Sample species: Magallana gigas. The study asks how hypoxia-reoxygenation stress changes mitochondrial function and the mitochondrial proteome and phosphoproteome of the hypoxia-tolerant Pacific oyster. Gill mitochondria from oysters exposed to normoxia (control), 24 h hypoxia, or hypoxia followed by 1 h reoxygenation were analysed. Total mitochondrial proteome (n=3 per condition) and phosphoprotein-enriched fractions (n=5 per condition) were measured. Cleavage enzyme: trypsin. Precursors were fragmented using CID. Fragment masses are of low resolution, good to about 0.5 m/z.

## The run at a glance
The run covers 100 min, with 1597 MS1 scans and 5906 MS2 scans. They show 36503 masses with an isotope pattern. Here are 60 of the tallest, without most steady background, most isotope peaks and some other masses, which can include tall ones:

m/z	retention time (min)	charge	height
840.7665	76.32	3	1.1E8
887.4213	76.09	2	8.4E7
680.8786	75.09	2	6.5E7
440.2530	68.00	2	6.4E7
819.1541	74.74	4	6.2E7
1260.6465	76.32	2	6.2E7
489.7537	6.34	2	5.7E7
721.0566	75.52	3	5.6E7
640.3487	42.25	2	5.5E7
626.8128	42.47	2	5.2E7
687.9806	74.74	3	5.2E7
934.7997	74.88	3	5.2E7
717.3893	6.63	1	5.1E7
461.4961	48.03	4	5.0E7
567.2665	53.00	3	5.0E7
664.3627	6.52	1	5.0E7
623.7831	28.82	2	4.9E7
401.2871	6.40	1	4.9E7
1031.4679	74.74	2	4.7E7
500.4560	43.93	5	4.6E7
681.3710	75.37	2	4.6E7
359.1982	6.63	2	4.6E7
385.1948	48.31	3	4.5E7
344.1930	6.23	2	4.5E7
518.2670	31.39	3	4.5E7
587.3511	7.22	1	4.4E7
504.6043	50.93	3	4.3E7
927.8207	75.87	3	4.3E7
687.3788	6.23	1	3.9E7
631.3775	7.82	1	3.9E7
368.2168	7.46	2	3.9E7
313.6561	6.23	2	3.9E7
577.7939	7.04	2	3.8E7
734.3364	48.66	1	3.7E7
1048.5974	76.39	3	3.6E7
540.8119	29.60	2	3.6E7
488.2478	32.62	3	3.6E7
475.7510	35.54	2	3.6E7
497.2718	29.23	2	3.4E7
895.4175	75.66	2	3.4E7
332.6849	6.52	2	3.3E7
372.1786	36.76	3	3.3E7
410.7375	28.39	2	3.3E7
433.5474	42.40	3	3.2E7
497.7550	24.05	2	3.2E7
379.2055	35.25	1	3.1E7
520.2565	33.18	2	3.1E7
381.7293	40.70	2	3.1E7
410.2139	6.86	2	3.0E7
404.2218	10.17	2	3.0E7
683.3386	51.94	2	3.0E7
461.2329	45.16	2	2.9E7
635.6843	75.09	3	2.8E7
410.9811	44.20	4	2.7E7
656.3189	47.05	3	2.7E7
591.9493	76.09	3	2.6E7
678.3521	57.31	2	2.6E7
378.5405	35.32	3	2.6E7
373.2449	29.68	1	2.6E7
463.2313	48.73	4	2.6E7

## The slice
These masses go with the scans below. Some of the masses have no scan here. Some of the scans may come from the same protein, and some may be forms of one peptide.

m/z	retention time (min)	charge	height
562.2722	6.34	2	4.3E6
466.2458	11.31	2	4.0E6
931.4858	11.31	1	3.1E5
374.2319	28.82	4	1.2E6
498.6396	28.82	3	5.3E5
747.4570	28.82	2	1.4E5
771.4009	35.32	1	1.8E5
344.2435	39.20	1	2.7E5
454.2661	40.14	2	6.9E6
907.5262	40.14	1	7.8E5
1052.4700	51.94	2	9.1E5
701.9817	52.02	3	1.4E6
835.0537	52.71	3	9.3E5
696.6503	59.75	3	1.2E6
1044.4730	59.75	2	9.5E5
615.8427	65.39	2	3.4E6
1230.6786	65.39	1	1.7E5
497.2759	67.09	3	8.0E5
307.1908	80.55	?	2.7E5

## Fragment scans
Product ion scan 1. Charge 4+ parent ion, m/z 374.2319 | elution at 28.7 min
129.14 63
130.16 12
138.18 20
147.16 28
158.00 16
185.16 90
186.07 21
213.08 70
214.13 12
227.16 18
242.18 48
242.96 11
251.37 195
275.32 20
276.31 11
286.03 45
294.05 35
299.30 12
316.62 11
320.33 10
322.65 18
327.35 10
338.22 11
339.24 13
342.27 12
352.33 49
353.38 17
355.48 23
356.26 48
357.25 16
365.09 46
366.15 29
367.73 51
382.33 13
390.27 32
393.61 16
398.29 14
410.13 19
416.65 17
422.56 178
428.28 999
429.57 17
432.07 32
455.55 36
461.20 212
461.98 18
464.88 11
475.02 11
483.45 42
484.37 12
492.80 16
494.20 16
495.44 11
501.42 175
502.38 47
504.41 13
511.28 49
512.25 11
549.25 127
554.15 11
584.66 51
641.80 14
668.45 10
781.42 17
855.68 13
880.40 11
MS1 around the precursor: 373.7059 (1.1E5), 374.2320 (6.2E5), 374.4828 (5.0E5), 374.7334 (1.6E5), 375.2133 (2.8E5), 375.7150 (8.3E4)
Assigned peaks: 147.16 y1 +K | 275.32 y2 +K | 501.42 y4 +PE | 251.37 y4^2 | 428.28 y8^2 | 286.03 y8^3 | 549.25 y10^2 +LK | 584.66 y11^2 +A | 461.20 y13^3 +VN | 213.08 b2 +LV | 511.28 b5 +NAL | 129.14 y1-H2O | 185.16 a2 | 502.38 y4 M+1 | 512.25 b5 M+1
Putative peptide: LVNALKPGSIPEKK
Posterior probability: 99%

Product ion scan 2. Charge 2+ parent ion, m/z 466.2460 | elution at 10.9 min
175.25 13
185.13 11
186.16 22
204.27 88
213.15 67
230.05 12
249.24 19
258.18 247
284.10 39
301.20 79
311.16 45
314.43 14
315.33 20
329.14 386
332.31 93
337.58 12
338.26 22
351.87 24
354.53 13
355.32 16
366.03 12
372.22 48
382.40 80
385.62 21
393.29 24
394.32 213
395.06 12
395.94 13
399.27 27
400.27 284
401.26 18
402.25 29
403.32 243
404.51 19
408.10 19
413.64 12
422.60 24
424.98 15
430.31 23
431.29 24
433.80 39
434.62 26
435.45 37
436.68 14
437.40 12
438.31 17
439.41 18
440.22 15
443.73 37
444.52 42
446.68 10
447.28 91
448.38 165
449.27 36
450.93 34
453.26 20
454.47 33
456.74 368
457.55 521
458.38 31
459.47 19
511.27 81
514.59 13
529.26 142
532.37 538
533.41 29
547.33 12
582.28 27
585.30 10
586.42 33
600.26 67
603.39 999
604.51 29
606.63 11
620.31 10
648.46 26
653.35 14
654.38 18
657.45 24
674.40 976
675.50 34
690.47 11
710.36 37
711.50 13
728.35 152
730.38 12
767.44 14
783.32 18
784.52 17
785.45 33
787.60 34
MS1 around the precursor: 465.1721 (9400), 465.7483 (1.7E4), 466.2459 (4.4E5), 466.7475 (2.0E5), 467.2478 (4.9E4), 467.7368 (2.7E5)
Assigned peaks: 204.27 y2 +GK | 332.31 y3 +Q | 403.32 y4 +A | 532.37 y5 +E | 603.39 y6 +A | 674.40 y7 +A | 394.32 y8^2 +L | 258.18 b3 +SGL | 329.14 b4 +A | 400.27 b5 +A | 529.26 b6 +E | 600.26 b7 +A | 728.35 b8 +Q | 785.45 b9 +G | 186.16 y2-H2O | 586.42 y6-NH3 | 657.45 y7-NH3 | 311.16 b4-H2O | 382.40 b5-H2O | 511.27 b6-H2O | 582.28 b7-H2O | 710.36 b8-H2O | 301.20 a4 | 372.22 a5 | 457.55 precursor-H2O^2 | 401.26 b5 M+1 | 404.51 y4 M+1 | 533.41 y5 M+1 | 604.51 y6 M+1 | 675.50 y7 M+1 | 711.50 b8-H2O M+1
Putative peptide: SGLAAEAQGK
Posterior probability: 99%

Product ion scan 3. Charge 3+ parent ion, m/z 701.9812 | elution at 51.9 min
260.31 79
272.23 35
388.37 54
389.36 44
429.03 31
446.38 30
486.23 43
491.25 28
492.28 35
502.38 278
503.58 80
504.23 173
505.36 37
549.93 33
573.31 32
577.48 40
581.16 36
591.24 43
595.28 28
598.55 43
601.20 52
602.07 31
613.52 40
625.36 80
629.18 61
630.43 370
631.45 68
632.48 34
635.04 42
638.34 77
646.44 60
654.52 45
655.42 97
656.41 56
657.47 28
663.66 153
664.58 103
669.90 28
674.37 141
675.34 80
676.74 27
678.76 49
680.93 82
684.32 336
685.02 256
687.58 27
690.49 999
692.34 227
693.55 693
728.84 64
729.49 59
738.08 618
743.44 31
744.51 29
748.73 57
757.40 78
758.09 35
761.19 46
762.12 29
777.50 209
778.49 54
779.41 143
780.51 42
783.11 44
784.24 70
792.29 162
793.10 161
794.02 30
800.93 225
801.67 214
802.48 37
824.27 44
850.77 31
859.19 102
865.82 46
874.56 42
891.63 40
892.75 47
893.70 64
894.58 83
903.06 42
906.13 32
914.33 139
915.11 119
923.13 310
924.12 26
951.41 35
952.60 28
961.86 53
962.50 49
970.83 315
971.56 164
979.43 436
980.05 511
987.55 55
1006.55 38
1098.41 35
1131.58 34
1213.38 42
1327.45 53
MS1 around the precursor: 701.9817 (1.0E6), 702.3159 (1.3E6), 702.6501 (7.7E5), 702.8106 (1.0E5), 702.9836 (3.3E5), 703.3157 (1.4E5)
Assigned peaks: 260.31 y2 +LK | 388.37 y3 +Q | 502.38 y4 +N | 630.43 y5 +Q | 777.50 y6 +F | 891.63 y7 +N | 1006.55 y8 +D | 577.48 y9^2 +M[+15.9949] | 663.66 y11^2 +GD | 757.40 y13^2 +TS | 800.93 y14^2 +S | 903.06 y16^2 +GF | 504.23 b5 | 591.24 b6 +S | 692.34 b7 +T | 779.41 b8 +S | 951.41 b10 +GD | 1098.41 b11 +M[+15.9949] | 738.08 b14^2 +DNF | 859.19 b16^2 +QN | 923.13 b17^2 +Q | 979.43 b18^2 +L | 573.31 b6-H2O | 674.37 b7-H2O | 655.42 b13-H2O^2 | 272.23 a3 | 505.36 b5 M+1 | 631.45 y5 M+1 | 675.34 b7-H2O M+1 | 778.49 y6 M+1 | 780.51 b8 M+1
Putative peptide: IGEGFSTSGDM[+15.9949]DNFQNQLK
Posterior probability: 99%

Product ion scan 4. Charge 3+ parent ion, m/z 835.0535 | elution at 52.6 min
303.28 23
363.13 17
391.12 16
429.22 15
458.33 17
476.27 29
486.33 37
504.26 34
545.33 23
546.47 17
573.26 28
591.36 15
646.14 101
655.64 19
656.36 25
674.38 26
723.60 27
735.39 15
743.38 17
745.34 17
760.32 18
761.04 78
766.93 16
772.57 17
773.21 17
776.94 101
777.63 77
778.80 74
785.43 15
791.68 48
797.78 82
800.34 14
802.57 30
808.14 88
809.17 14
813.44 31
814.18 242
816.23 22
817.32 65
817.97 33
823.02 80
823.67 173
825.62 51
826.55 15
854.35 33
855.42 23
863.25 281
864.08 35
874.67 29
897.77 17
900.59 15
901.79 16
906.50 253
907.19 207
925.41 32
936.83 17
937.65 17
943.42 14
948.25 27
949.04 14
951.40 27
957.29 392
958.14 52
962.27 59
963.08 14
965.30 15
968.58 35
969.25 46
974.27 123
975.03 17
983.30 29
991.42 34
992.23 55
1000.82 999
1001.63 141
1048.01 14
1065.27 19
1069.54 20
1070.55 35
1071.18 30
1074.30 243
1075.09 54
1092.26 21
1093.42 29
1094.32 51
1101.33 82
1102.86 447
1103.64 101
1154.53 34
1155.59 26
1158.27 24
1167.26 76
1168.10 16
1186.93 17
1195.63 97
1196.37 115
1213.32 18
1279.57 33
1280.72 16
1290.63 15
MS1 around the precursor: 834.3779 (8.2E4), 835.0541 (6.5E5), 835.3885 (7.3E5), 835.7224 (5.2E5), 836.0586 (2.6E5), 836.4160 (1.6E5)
Relative to scan 3, the neutral mass is about 399.22 Da heavier. Recurring here: scan 3's b5 and b10. Moved by the same mass, divided by the ion's charge: scan 3's y9^2 to 776.94 (y13^2 here), y11^2 to 863.25 (y15^2 here), y13^2 to 957.29 (y17^2 here), y14^2 to 1000.82 (y18^2 here), y16^2 to 1102.86 (y20^2 here).
Assigned peaks: 303.28 y3 +GVK | 646.14 y11^2 | 776.94 y13^2 +M[+15.9949]D | 863.25 y15^2 +GD | 906.50 y16^2 +S | 957.29 y17^2 +T | 1000.82 y18^2 +S | 1074.30 y19^2 +F | 1102.86 y20^2 +G | 1167.26 y21^2 +E | 1195.63 y22^2 +G | 797.78 y22^3 | 504.26 b5 | 951.40 b10 | 1101.33 b20^2 | 486.33 b5-H2O | 573.26 b6-H2O | 674.38 b7-H2O
Putative peptide: IGEGFSTSGDM[+15.9949]DNFQNQLKDGVK
Posterior probability: 99%

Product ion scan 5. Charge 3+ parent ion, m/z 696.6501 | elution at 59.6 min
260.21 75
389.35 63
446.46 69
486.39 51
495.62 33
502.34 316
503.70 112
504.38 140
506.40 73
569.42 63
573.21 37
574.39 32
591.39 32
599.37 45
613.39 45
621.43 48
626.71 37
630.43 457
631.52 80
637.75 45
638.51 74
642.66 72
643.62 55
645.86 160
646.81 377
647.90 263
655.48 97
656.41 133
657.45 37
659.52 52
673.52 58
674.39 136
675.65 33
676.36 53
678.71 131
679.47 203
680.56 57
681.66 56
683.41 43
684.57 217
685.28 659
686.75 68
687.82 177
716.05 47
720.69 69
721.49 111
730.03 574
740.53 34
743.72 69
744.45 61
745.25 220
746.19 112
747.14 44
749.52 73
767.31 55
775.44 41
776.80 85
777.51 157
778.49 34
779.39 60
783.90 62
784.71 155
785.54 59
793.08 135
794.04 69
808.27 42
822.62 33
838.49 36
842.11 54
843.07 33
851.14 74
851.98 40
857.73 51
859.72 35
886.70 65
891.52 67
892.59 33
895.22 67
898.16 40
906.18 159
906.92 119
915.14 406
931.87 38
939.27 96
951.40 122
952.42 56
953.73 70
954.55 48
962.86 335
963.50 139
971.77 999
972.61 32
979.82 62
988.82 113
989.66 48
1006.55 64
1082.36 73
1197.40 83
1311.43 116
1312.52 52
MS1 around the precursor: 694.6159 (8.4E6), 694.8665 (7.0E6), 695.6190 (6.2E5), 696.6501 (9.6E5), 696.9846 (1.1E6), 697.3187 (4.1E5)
Relative to scan 3, the neutral mass is about 15.99 Da lighter. Shared peaks include that scan's b8, b10, y2, y4, y5, y6, y7 and y8. Shifted by that mass, divided by the ion's charge: that scan's b14^2 to 730.03, b17^2 to 915.14, b18^2 to 971.77, y9^2 to 569.42, y11^2 to 655.48.
Assigned peaks: 260.21 y2 +LK | 502.34 y4 +NQ | 630.43 y5 +Q | 777.51 y6 +F | 891.52 y7 +N | 1006.55 y8 +D | 569.42 y9^2 +M | 655.48 y11^2 +GD | 749.52 y13^2 +TS | 793.08 y14^2 +S | 504.38 b5 | 591.39 b6 +S | 779.39 b8 +TS | 951.40 b10 +GD | 1197.40 b12 +MD | 1311.43 b13 +N | 656.41 b13^2 | 730.03 b14^2 +F | 915.14 b17^2 +QNQ | 971.77 b18^2 +L | 613.39 y5-NH3 | 674.39 b7-H2O | 906.18 b17-H2O^2 | 631.52 y5 M+1 | 778.49 y6 M+1 | 892.59 y7 M+1 | 952.42 b10 M+1 | 1312.52 b13 M+1
Putative peptide: IGEGFSTSGDMDNFQNQLK
Posterior probability: 99%

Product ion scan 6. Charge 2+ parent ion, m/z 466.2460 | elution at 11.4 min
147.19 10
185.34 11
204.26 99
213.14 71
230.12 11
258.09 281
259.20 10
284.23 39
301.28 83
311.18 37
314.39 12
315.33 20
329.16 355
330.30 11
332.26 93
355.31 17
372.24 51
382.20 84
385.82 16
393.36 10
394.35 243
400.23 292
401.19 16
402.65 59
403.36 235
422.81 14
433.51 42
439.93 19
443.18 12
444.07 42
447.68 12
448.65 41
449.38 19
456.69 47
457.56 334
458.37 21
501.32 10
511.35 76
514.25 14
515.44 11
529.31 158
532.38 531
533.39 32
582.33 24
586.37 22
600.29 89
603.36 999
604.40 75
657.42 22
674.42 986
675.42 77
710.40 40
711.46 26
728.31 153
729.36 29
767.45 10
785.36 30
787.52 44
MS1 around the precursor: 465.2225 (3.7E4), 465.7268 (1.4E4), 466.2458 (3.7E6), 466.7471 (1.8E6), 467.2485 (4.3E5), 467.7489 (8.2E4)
Same precursor as scan 2. Shared peaks include that scan's b9, y2, y3, y4, y5, y6, y7 and y8^2.
Assigned peaks: 204.26 y2 +GK | 332.26 y3 +Q | 403.36 y4 +A | 532.38 y5 +E | 603.36 y6 +A | 674.42 y7 +A | 787.52 y8 +L | 394.35 y8^2 | 258.09 b3 +SGL | 329.16 b4 +A | 400.23 b5 +A | 529.31 b6 +E | 600.29 b7 +A | 728.31 b8 +Q | 785.36 b9 +G | 315.33 y3-NH3 | 586.37 y6-NH3 | 657.42 y7-NH3 | 311.18 b4-H2O | 382.20 b5-H2O | 511.35 b6-H2O | 582.33 b7-H2O | 710.40 b8-H2O | 301.28 a4 | 372.24 a5 | 457.56 precursor-H2O^2 | 401.19 b5 M+1 | 533.39 y5 M+1 | 604.40 y6 M+1 | 675.42 y7 M+1 | 729.36 b8 M+1
Putative peptide: SGLAAEAQGK
Posterior probability: 99%

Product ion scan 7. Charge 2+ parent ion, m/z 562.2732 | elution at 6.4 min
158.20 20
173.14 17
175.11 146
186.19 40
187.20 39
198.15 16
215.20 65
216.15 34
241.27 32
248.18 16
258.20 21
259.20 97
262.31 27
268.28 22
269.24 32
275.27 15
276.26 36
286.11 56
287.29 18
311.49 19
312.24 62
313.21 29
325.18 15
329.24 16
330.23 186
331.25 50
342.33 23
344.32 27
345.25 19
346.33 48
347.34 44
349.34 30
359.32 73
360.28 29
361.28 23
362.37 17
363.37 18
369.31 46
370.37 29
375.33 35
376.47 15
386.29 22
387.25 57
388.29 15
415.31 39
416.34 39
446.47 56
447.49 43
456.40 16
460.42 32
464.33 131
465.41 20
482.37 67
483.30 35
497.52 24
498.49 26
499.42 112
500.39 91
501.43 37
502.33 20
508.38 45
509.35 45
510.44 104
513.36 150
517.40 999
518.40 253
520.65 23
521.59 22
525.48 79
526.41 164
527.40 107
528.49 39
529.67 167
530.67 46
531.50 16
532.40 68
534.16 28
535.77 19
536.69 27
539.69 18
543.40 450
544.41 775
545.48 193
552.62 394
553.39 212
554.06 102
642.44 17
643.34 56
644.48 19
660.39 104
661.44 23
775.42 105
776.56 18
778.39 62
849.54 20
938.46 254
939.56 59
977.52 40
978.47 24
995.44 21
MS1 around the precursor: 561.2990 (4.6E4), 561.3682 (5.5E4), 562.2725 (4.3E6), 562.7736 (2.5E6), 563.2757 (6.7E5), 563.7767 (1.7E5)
Assigned peaks: 275.27 y2 +QK | 346.33 y3 +A | 532.40 y5 +GE | 660.39 y6 +Q | 775.42 y7 +D | 938.46 y8 +Y | 186.19 b2 +GK | 349.34 b3 +Y | 464.33 b4 +D | 778.39 b7 +QGE | 977.52 b9 +AQ | 643.34 y6-NH3 | 465.41 b4 M+1 | 644.48 y6-NH3 M+1 | 661.44 y6 M+1 | 776.56 y7 M+1 | 939.56 y8 M+1 | 978.47 b9 M+1
Putative peptide: GKYDQGEAQK
Posterior probability: 99%

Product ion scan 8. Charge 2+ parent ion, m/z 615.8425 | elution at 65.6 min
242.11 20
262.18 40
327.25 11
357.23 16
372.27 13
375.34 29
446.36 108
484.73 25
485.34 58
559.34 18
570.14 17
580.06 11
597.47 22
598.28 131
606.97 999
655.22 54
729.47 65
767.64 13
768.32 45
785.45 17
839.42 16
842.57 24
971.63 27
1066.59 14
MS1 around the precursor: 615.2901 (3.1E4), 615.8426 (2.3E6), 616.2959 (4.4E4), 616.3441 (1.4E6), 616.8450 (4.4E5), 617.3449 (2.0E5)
Assigned peaks: 262.18 y2 +DK | 375.34 y3 +I | 446.36 y4 +A | 729.47 y7 +IGL | 842.57 y8 +L | 971.63 y9 +E | 785.45 b7 | 357.23 y3-H2O | 242.11 b2-H2O | 485.34 b4-NH3 | 597.47 b5-H2O | 598.28 b5-NH3 | 655.22 b6-NH3 | 768.32 b7-NH3 | 839.42 b8-NH3 | 1066.59 b10-H2O | 606.97 precursor-H2O^2
Putative peptide: QMELIGLAIDK
Posterior probability: 99%

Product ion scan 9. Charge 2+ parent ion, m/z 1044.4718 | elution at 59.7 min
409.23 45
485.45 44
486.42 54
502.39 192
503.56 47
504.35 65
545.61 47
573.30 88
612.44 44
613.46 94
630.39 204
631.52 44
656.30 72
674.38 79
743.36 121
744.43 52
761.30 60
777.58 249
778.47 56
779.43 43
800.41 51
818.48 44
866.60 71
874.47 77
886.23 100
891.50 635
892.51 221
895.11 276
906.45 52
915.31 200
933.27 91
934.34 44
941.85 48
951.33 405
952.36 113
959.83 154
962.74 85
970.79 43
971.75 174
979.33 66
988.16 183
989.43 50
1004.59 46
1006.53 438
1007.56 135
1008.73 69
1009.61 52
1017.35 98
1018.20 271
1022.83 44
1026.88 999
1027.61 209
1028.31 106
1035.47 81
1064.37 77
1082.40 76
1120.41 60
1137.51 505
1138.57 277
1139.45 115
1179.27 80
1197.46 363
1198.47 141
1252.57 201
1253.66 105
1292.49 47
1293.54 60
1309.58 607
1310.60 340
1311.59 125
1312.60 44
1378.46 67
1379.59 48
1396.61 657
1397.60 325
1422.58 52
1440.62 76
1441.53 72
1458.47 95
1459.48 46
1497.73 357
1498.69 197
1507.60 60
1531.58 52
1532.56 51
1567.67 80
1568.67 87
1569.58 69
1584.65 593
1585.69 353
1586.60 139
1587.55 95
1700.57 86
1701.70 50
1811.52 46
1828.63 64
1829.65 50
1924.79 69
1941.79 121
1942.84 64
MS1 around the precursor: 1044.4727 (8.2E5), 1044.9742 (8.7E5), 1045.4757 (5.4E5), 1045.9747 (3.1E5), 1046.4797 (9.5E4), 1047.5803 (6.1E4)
Same neutral mass as scan 5, in a different charge state and at about the same time. The peaks in common include that scan's b5, b10, b12, y4, y5, y6, y7 and y8.
Assigned peaks: 502.39 y4 | 630.39 y5 +Q | 777.58 y6 +F | 891.50 y7 +N | 1006.53 y8 +D | 1137.51 y9 +M | 1252.57 y10 +D | 1309.58 y11 +G | 1396.61 y12 +S | 1497.73 y13 +T | 1584.65 y14 +S | 866.60 y15^2 +F | 895.11 y16^2 +G | 988.16 y18^2 +GE | 504.35 b5 | 951.33 b10 | 1082.40 b11 +M | 1197.46 b12 +D | 1458.47 b14 +NF | 1700.57 b16 +QN | 1828.63 b17 +Q | 1941.79 b18 +L | 612.44 y5-H2O | 874.47 y7-NH3 | 989.43 y8-NH3 | 1292.49 y11-NH3 | 1567.67 y14-NH3 | 573.30 b6-H2O | 674.38 b7-H2O | 761.30 b8-H2O | 818.48 b9-H2O | 1064.37 b11-H2O | 1293.54 b13-H2O | 1440.62 b14-H2O | 1568.67 b15-H2O | 1924.79 b18-NH3 | 1035.47 precursor-H2O^2 | 503.56 y4 M+1 | 631.52 y5 M+1 | 778.47 y6 M+1 | 892.51 y7 M+1 | 952.36 b10 M+1 | 1007.56 y8 M+1 | 1138.57 y9 M+1 | 1198.47 b12 M+1 | 1253.66 y10 M+1 | 1310.60 y11 M+1 | 1397.60 y12 M+1 | 1459.48 b14 M+1 | 1498.69 y13 M+1 | 1585.69 y14 M+1 | 1701.70 b16 M+1 | 1829.65 b17 M+1 | 1942.84 b18 M+1
Putative peptide: IGEGFSTSGDMDNFQNQLK
Posterior probability: 99%

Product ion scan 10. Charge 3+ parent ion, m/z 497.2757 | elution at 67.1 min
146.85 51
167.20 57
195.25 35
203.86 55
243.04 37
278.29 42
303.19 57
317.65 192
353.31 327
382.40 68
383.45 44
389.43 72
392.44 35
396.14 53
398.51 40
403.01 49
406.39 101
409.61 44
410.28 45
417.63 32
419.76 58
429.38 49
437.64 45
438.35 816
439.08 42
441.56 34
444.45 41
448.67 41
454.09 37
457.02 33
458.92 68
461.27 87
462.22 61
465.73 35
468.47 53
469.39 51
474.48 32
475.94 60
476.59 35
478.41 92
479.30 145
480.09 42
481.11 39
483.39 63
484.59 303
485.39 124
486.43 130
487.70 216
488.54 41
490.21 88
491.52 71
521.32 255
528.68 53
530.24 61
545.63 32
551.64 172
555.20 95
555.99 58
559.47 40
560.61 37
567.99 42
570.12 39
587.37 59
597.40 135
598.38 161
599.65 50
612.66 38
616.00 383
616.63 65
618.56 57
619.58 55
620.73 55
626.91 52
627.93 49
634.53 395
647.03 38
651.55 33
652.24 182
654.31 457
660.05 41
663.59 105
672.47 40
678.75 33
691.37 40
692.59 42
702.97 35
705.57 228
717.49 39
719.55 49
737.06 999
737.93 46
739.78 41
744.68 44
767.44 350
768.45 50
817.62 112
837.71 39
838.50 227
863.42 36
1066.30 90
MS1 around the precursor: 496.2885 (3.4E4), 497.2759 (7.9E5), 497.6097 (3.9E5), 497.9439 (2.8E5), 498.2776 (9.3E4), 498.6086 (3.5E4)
Compared with scan 8, this peptide measures about 259.13 Da heavier. Shifted by that mass: scan 8's y2 to 521.32 (y4 here), y3 to 634.53 (y5 here), y4 to 705.57 (y6 here).
Assigned peaks: 278.29 y2 +MK | 406.39 y3 +K | 521.32 y4 +D | 634.53 y5 +I | 705.57 y6 +A | 353.31 y6^2 | 438.35 y8^2 +GL | 551.64 y10^2 +LI | 616.00 y11^2 +E | 597.40 b5-H2O | 767.44 b7-H2O | 838.50 b8-H2O | 663.59 b12-H2O^2 | 768.45 b7-H2O M+1
Putative peptide: QMELIGLAIDKMK
Posterior probability: 99%

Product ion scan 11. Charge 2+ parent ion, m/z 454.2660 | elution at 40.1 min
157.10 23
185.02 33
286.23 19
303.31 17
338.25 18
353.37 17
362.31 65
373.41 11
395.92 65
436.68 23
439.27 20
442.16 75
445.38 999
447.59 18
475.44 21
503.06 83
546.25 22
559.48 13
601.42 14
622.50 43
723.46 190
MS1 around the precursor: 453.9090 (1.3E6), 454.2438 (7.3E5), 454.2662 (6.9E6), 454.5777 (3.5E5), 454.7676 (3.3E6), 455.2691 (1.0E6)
Assigned peaks: 362.31 y3 +SQK | 475.44 y4 +I | 622.50 y5 +F | 723.46 y6 +T | 185.02 b2 +AL | 286.23 b3 +T | 546.25 b5 +FI | 157.10 a2 | 445.38 precursor-H2O^2
Putative peptide: ALTFISQK
Posterior probability: 99%

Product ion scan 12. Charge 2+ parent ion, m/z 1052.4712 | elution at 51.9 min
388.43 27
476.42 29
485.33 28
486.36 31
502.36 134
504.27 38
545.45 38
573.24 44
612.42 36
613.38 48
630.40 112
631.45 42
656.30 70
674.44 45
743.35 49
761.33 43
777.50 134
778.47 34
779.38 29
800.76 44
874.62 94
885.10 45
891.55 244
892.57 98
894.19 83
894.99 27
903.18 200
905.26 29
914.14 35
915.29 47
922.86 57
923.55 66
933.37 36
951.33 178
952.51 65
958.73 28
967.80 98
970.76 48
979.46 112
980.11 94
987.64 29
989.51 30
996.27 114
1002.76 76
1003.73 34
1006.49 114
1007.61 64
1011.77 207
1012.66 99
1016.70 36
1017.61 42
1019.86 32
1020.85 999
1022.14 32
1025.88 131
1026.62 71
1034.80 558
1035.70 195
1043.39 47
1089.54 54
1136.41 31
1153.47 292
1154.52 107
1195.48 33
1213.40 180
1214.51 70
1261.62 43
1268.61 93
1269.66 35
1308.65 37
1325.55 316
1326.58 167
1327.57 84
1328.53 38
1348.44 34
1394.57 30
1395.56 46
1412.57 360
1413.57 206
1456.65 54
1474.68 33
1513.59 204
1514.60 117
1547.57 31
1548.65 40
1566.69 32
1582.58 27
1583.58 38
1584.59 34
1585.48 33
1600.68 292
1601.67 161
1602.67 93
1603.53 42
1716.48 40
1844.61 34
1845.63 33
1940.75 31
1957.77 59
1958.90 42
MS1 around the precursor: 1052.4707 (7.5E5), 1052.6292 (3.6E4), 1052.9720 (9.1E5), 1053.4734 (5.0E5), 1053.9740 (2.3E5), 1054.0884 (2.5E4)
The same neutral mass as scan 3, at another charge and at about the same time. The peaks in common include that scan's b8, b10, y4, y5, y6, y7, y8 and y16^2.
Assigned peaks: 502.36 y4 | 630.40 y5 +Q | 777.50 y6 +F | 891.55 y7 +N | 1006.49 y8 +D | 1153.47 y9 +M[+15.9949] | 1268.61 y10 +D | 1325.55 y11 +G | 1412.57 y12 +S | 1513.59 y13 +T | 1600.68 y14 +S | 874.62 y15^2 +F | 903.18 y16^2 +G | 967.80 y17^2 +E | 996.27 y18^2 +G | 504.27 b5 | 779.38 b8 +STS | 951.33 b10 +GD | 1213.40 b12 +M[+15.9949]D | 1474.68 b14 +NF | 1602.67 b15 +Q | 1844.61 b17 +NQ | 1957.77 b18 +L | 485.33 y4-NH3 | 612.42 y5-H2O | 613.38 y5-NH3 | 989.51 y8-NH3 | 1136.41 y9-NH3 | 1394.57 y12-H2O | 1395.56 y12-NH3 | 1582.58 y14-H2O | 1583.58 y14-NH3 | 486.36 b5-H2O | 573.24 b6-H2O | 674.44 b7-H2O | 761.33 b8-H2O | 933.37 b10-H2O | 1195.48 b12-H2O | 1456.65 b14-H2O | 1940.75 b18-NH3 | 631.45 y5 M+1 | 778.47 y6 M+1 | 892.57 y7 M+1 | 952.51 b10 M+1 | 1007.61 y8 M+1 | 1154.52 y9 M+1 | 1214.51 b12 M+1 | 1269.66 y10 M+1 | 1326.58 y11 M+1 | 1413.57 y12 M+1 | 1514.60 y13 M+1 | 1601.67 y14 M+1 | 1603.53 b15 M+1 | 1845.63 b17 M+1 | 1958.90 b18 M+1
Putative peptide: IGEGFSTSGDM[+15.9949]DNFQNQLK
Posterior probability: 99%

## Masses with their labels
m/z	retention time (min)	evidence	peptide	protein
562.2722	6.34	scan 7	GKYDQGEAQK	Transgelin (K1PFT9)
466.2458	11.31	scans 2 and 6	SGLAAEAQGK	Transgelin (K1PFT9)
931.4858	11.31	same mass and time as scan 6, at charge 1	SGLAAEAQGK	Transgelin (K1PFT9)
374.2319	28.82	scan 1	LVNALKPGSIPEKK	Transgelin (K1PFT9)
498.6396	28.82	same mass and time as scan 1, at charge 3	LVNALKPGSIPEKK	Transgelin (K1PFT9)
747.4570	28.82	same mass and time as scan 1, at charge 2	LVNALKPGSIPEKK	Transgelin (K1PFT9)
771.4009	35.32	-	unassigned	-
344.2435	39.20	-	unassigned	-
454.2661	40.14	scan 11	ALTFISQK	Transgelin (K1PFT9)
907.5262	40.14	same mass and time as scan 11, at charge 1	ALTFISQK	Transgelin (K1PFT9)
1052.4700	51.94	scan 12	IGEGFSTSGDM[+15.9949]DNFQNQLK	Transgelin (K1PFT9)
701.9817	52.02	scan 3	IGEGFSTSGDM[+15.9949]DNFQNQLK	Transgelin (K1PFT9)
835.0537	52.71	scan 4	IGEGFSTSGDM[+15.9949]DNFQNQLKDGVK	Transgelin (K1PFT9)
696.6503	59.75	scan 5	IGEGFSTSGDMDNFQNQLK	Transgelin (K1PFT9)
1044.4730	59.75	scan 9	IGEGFSTSGDMDNFQNQLK	Transgelin (K1PFT9)
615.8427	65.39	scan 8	QMELIGLAIDK	Transgelin (K1PFT9)
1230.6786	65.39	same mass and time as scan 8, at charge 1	QMELIGLAIDK	Transgelin (K1PFT9)
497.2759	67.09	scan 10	QMELIGLAIDKMK	Transgelin (K1PFT9)
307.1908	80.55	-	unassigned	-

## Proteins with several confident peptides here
- Scans 1, 2, 3, 4, 5, 6, 7, 8, 9, 10, 11 and 12: 8 peptides of Transgelin (CGI_10006016, K1PFT9, Magallana gigas). These scans cover residues 8-17, 20-60, 64-77 and 88-100 of its 187 residues.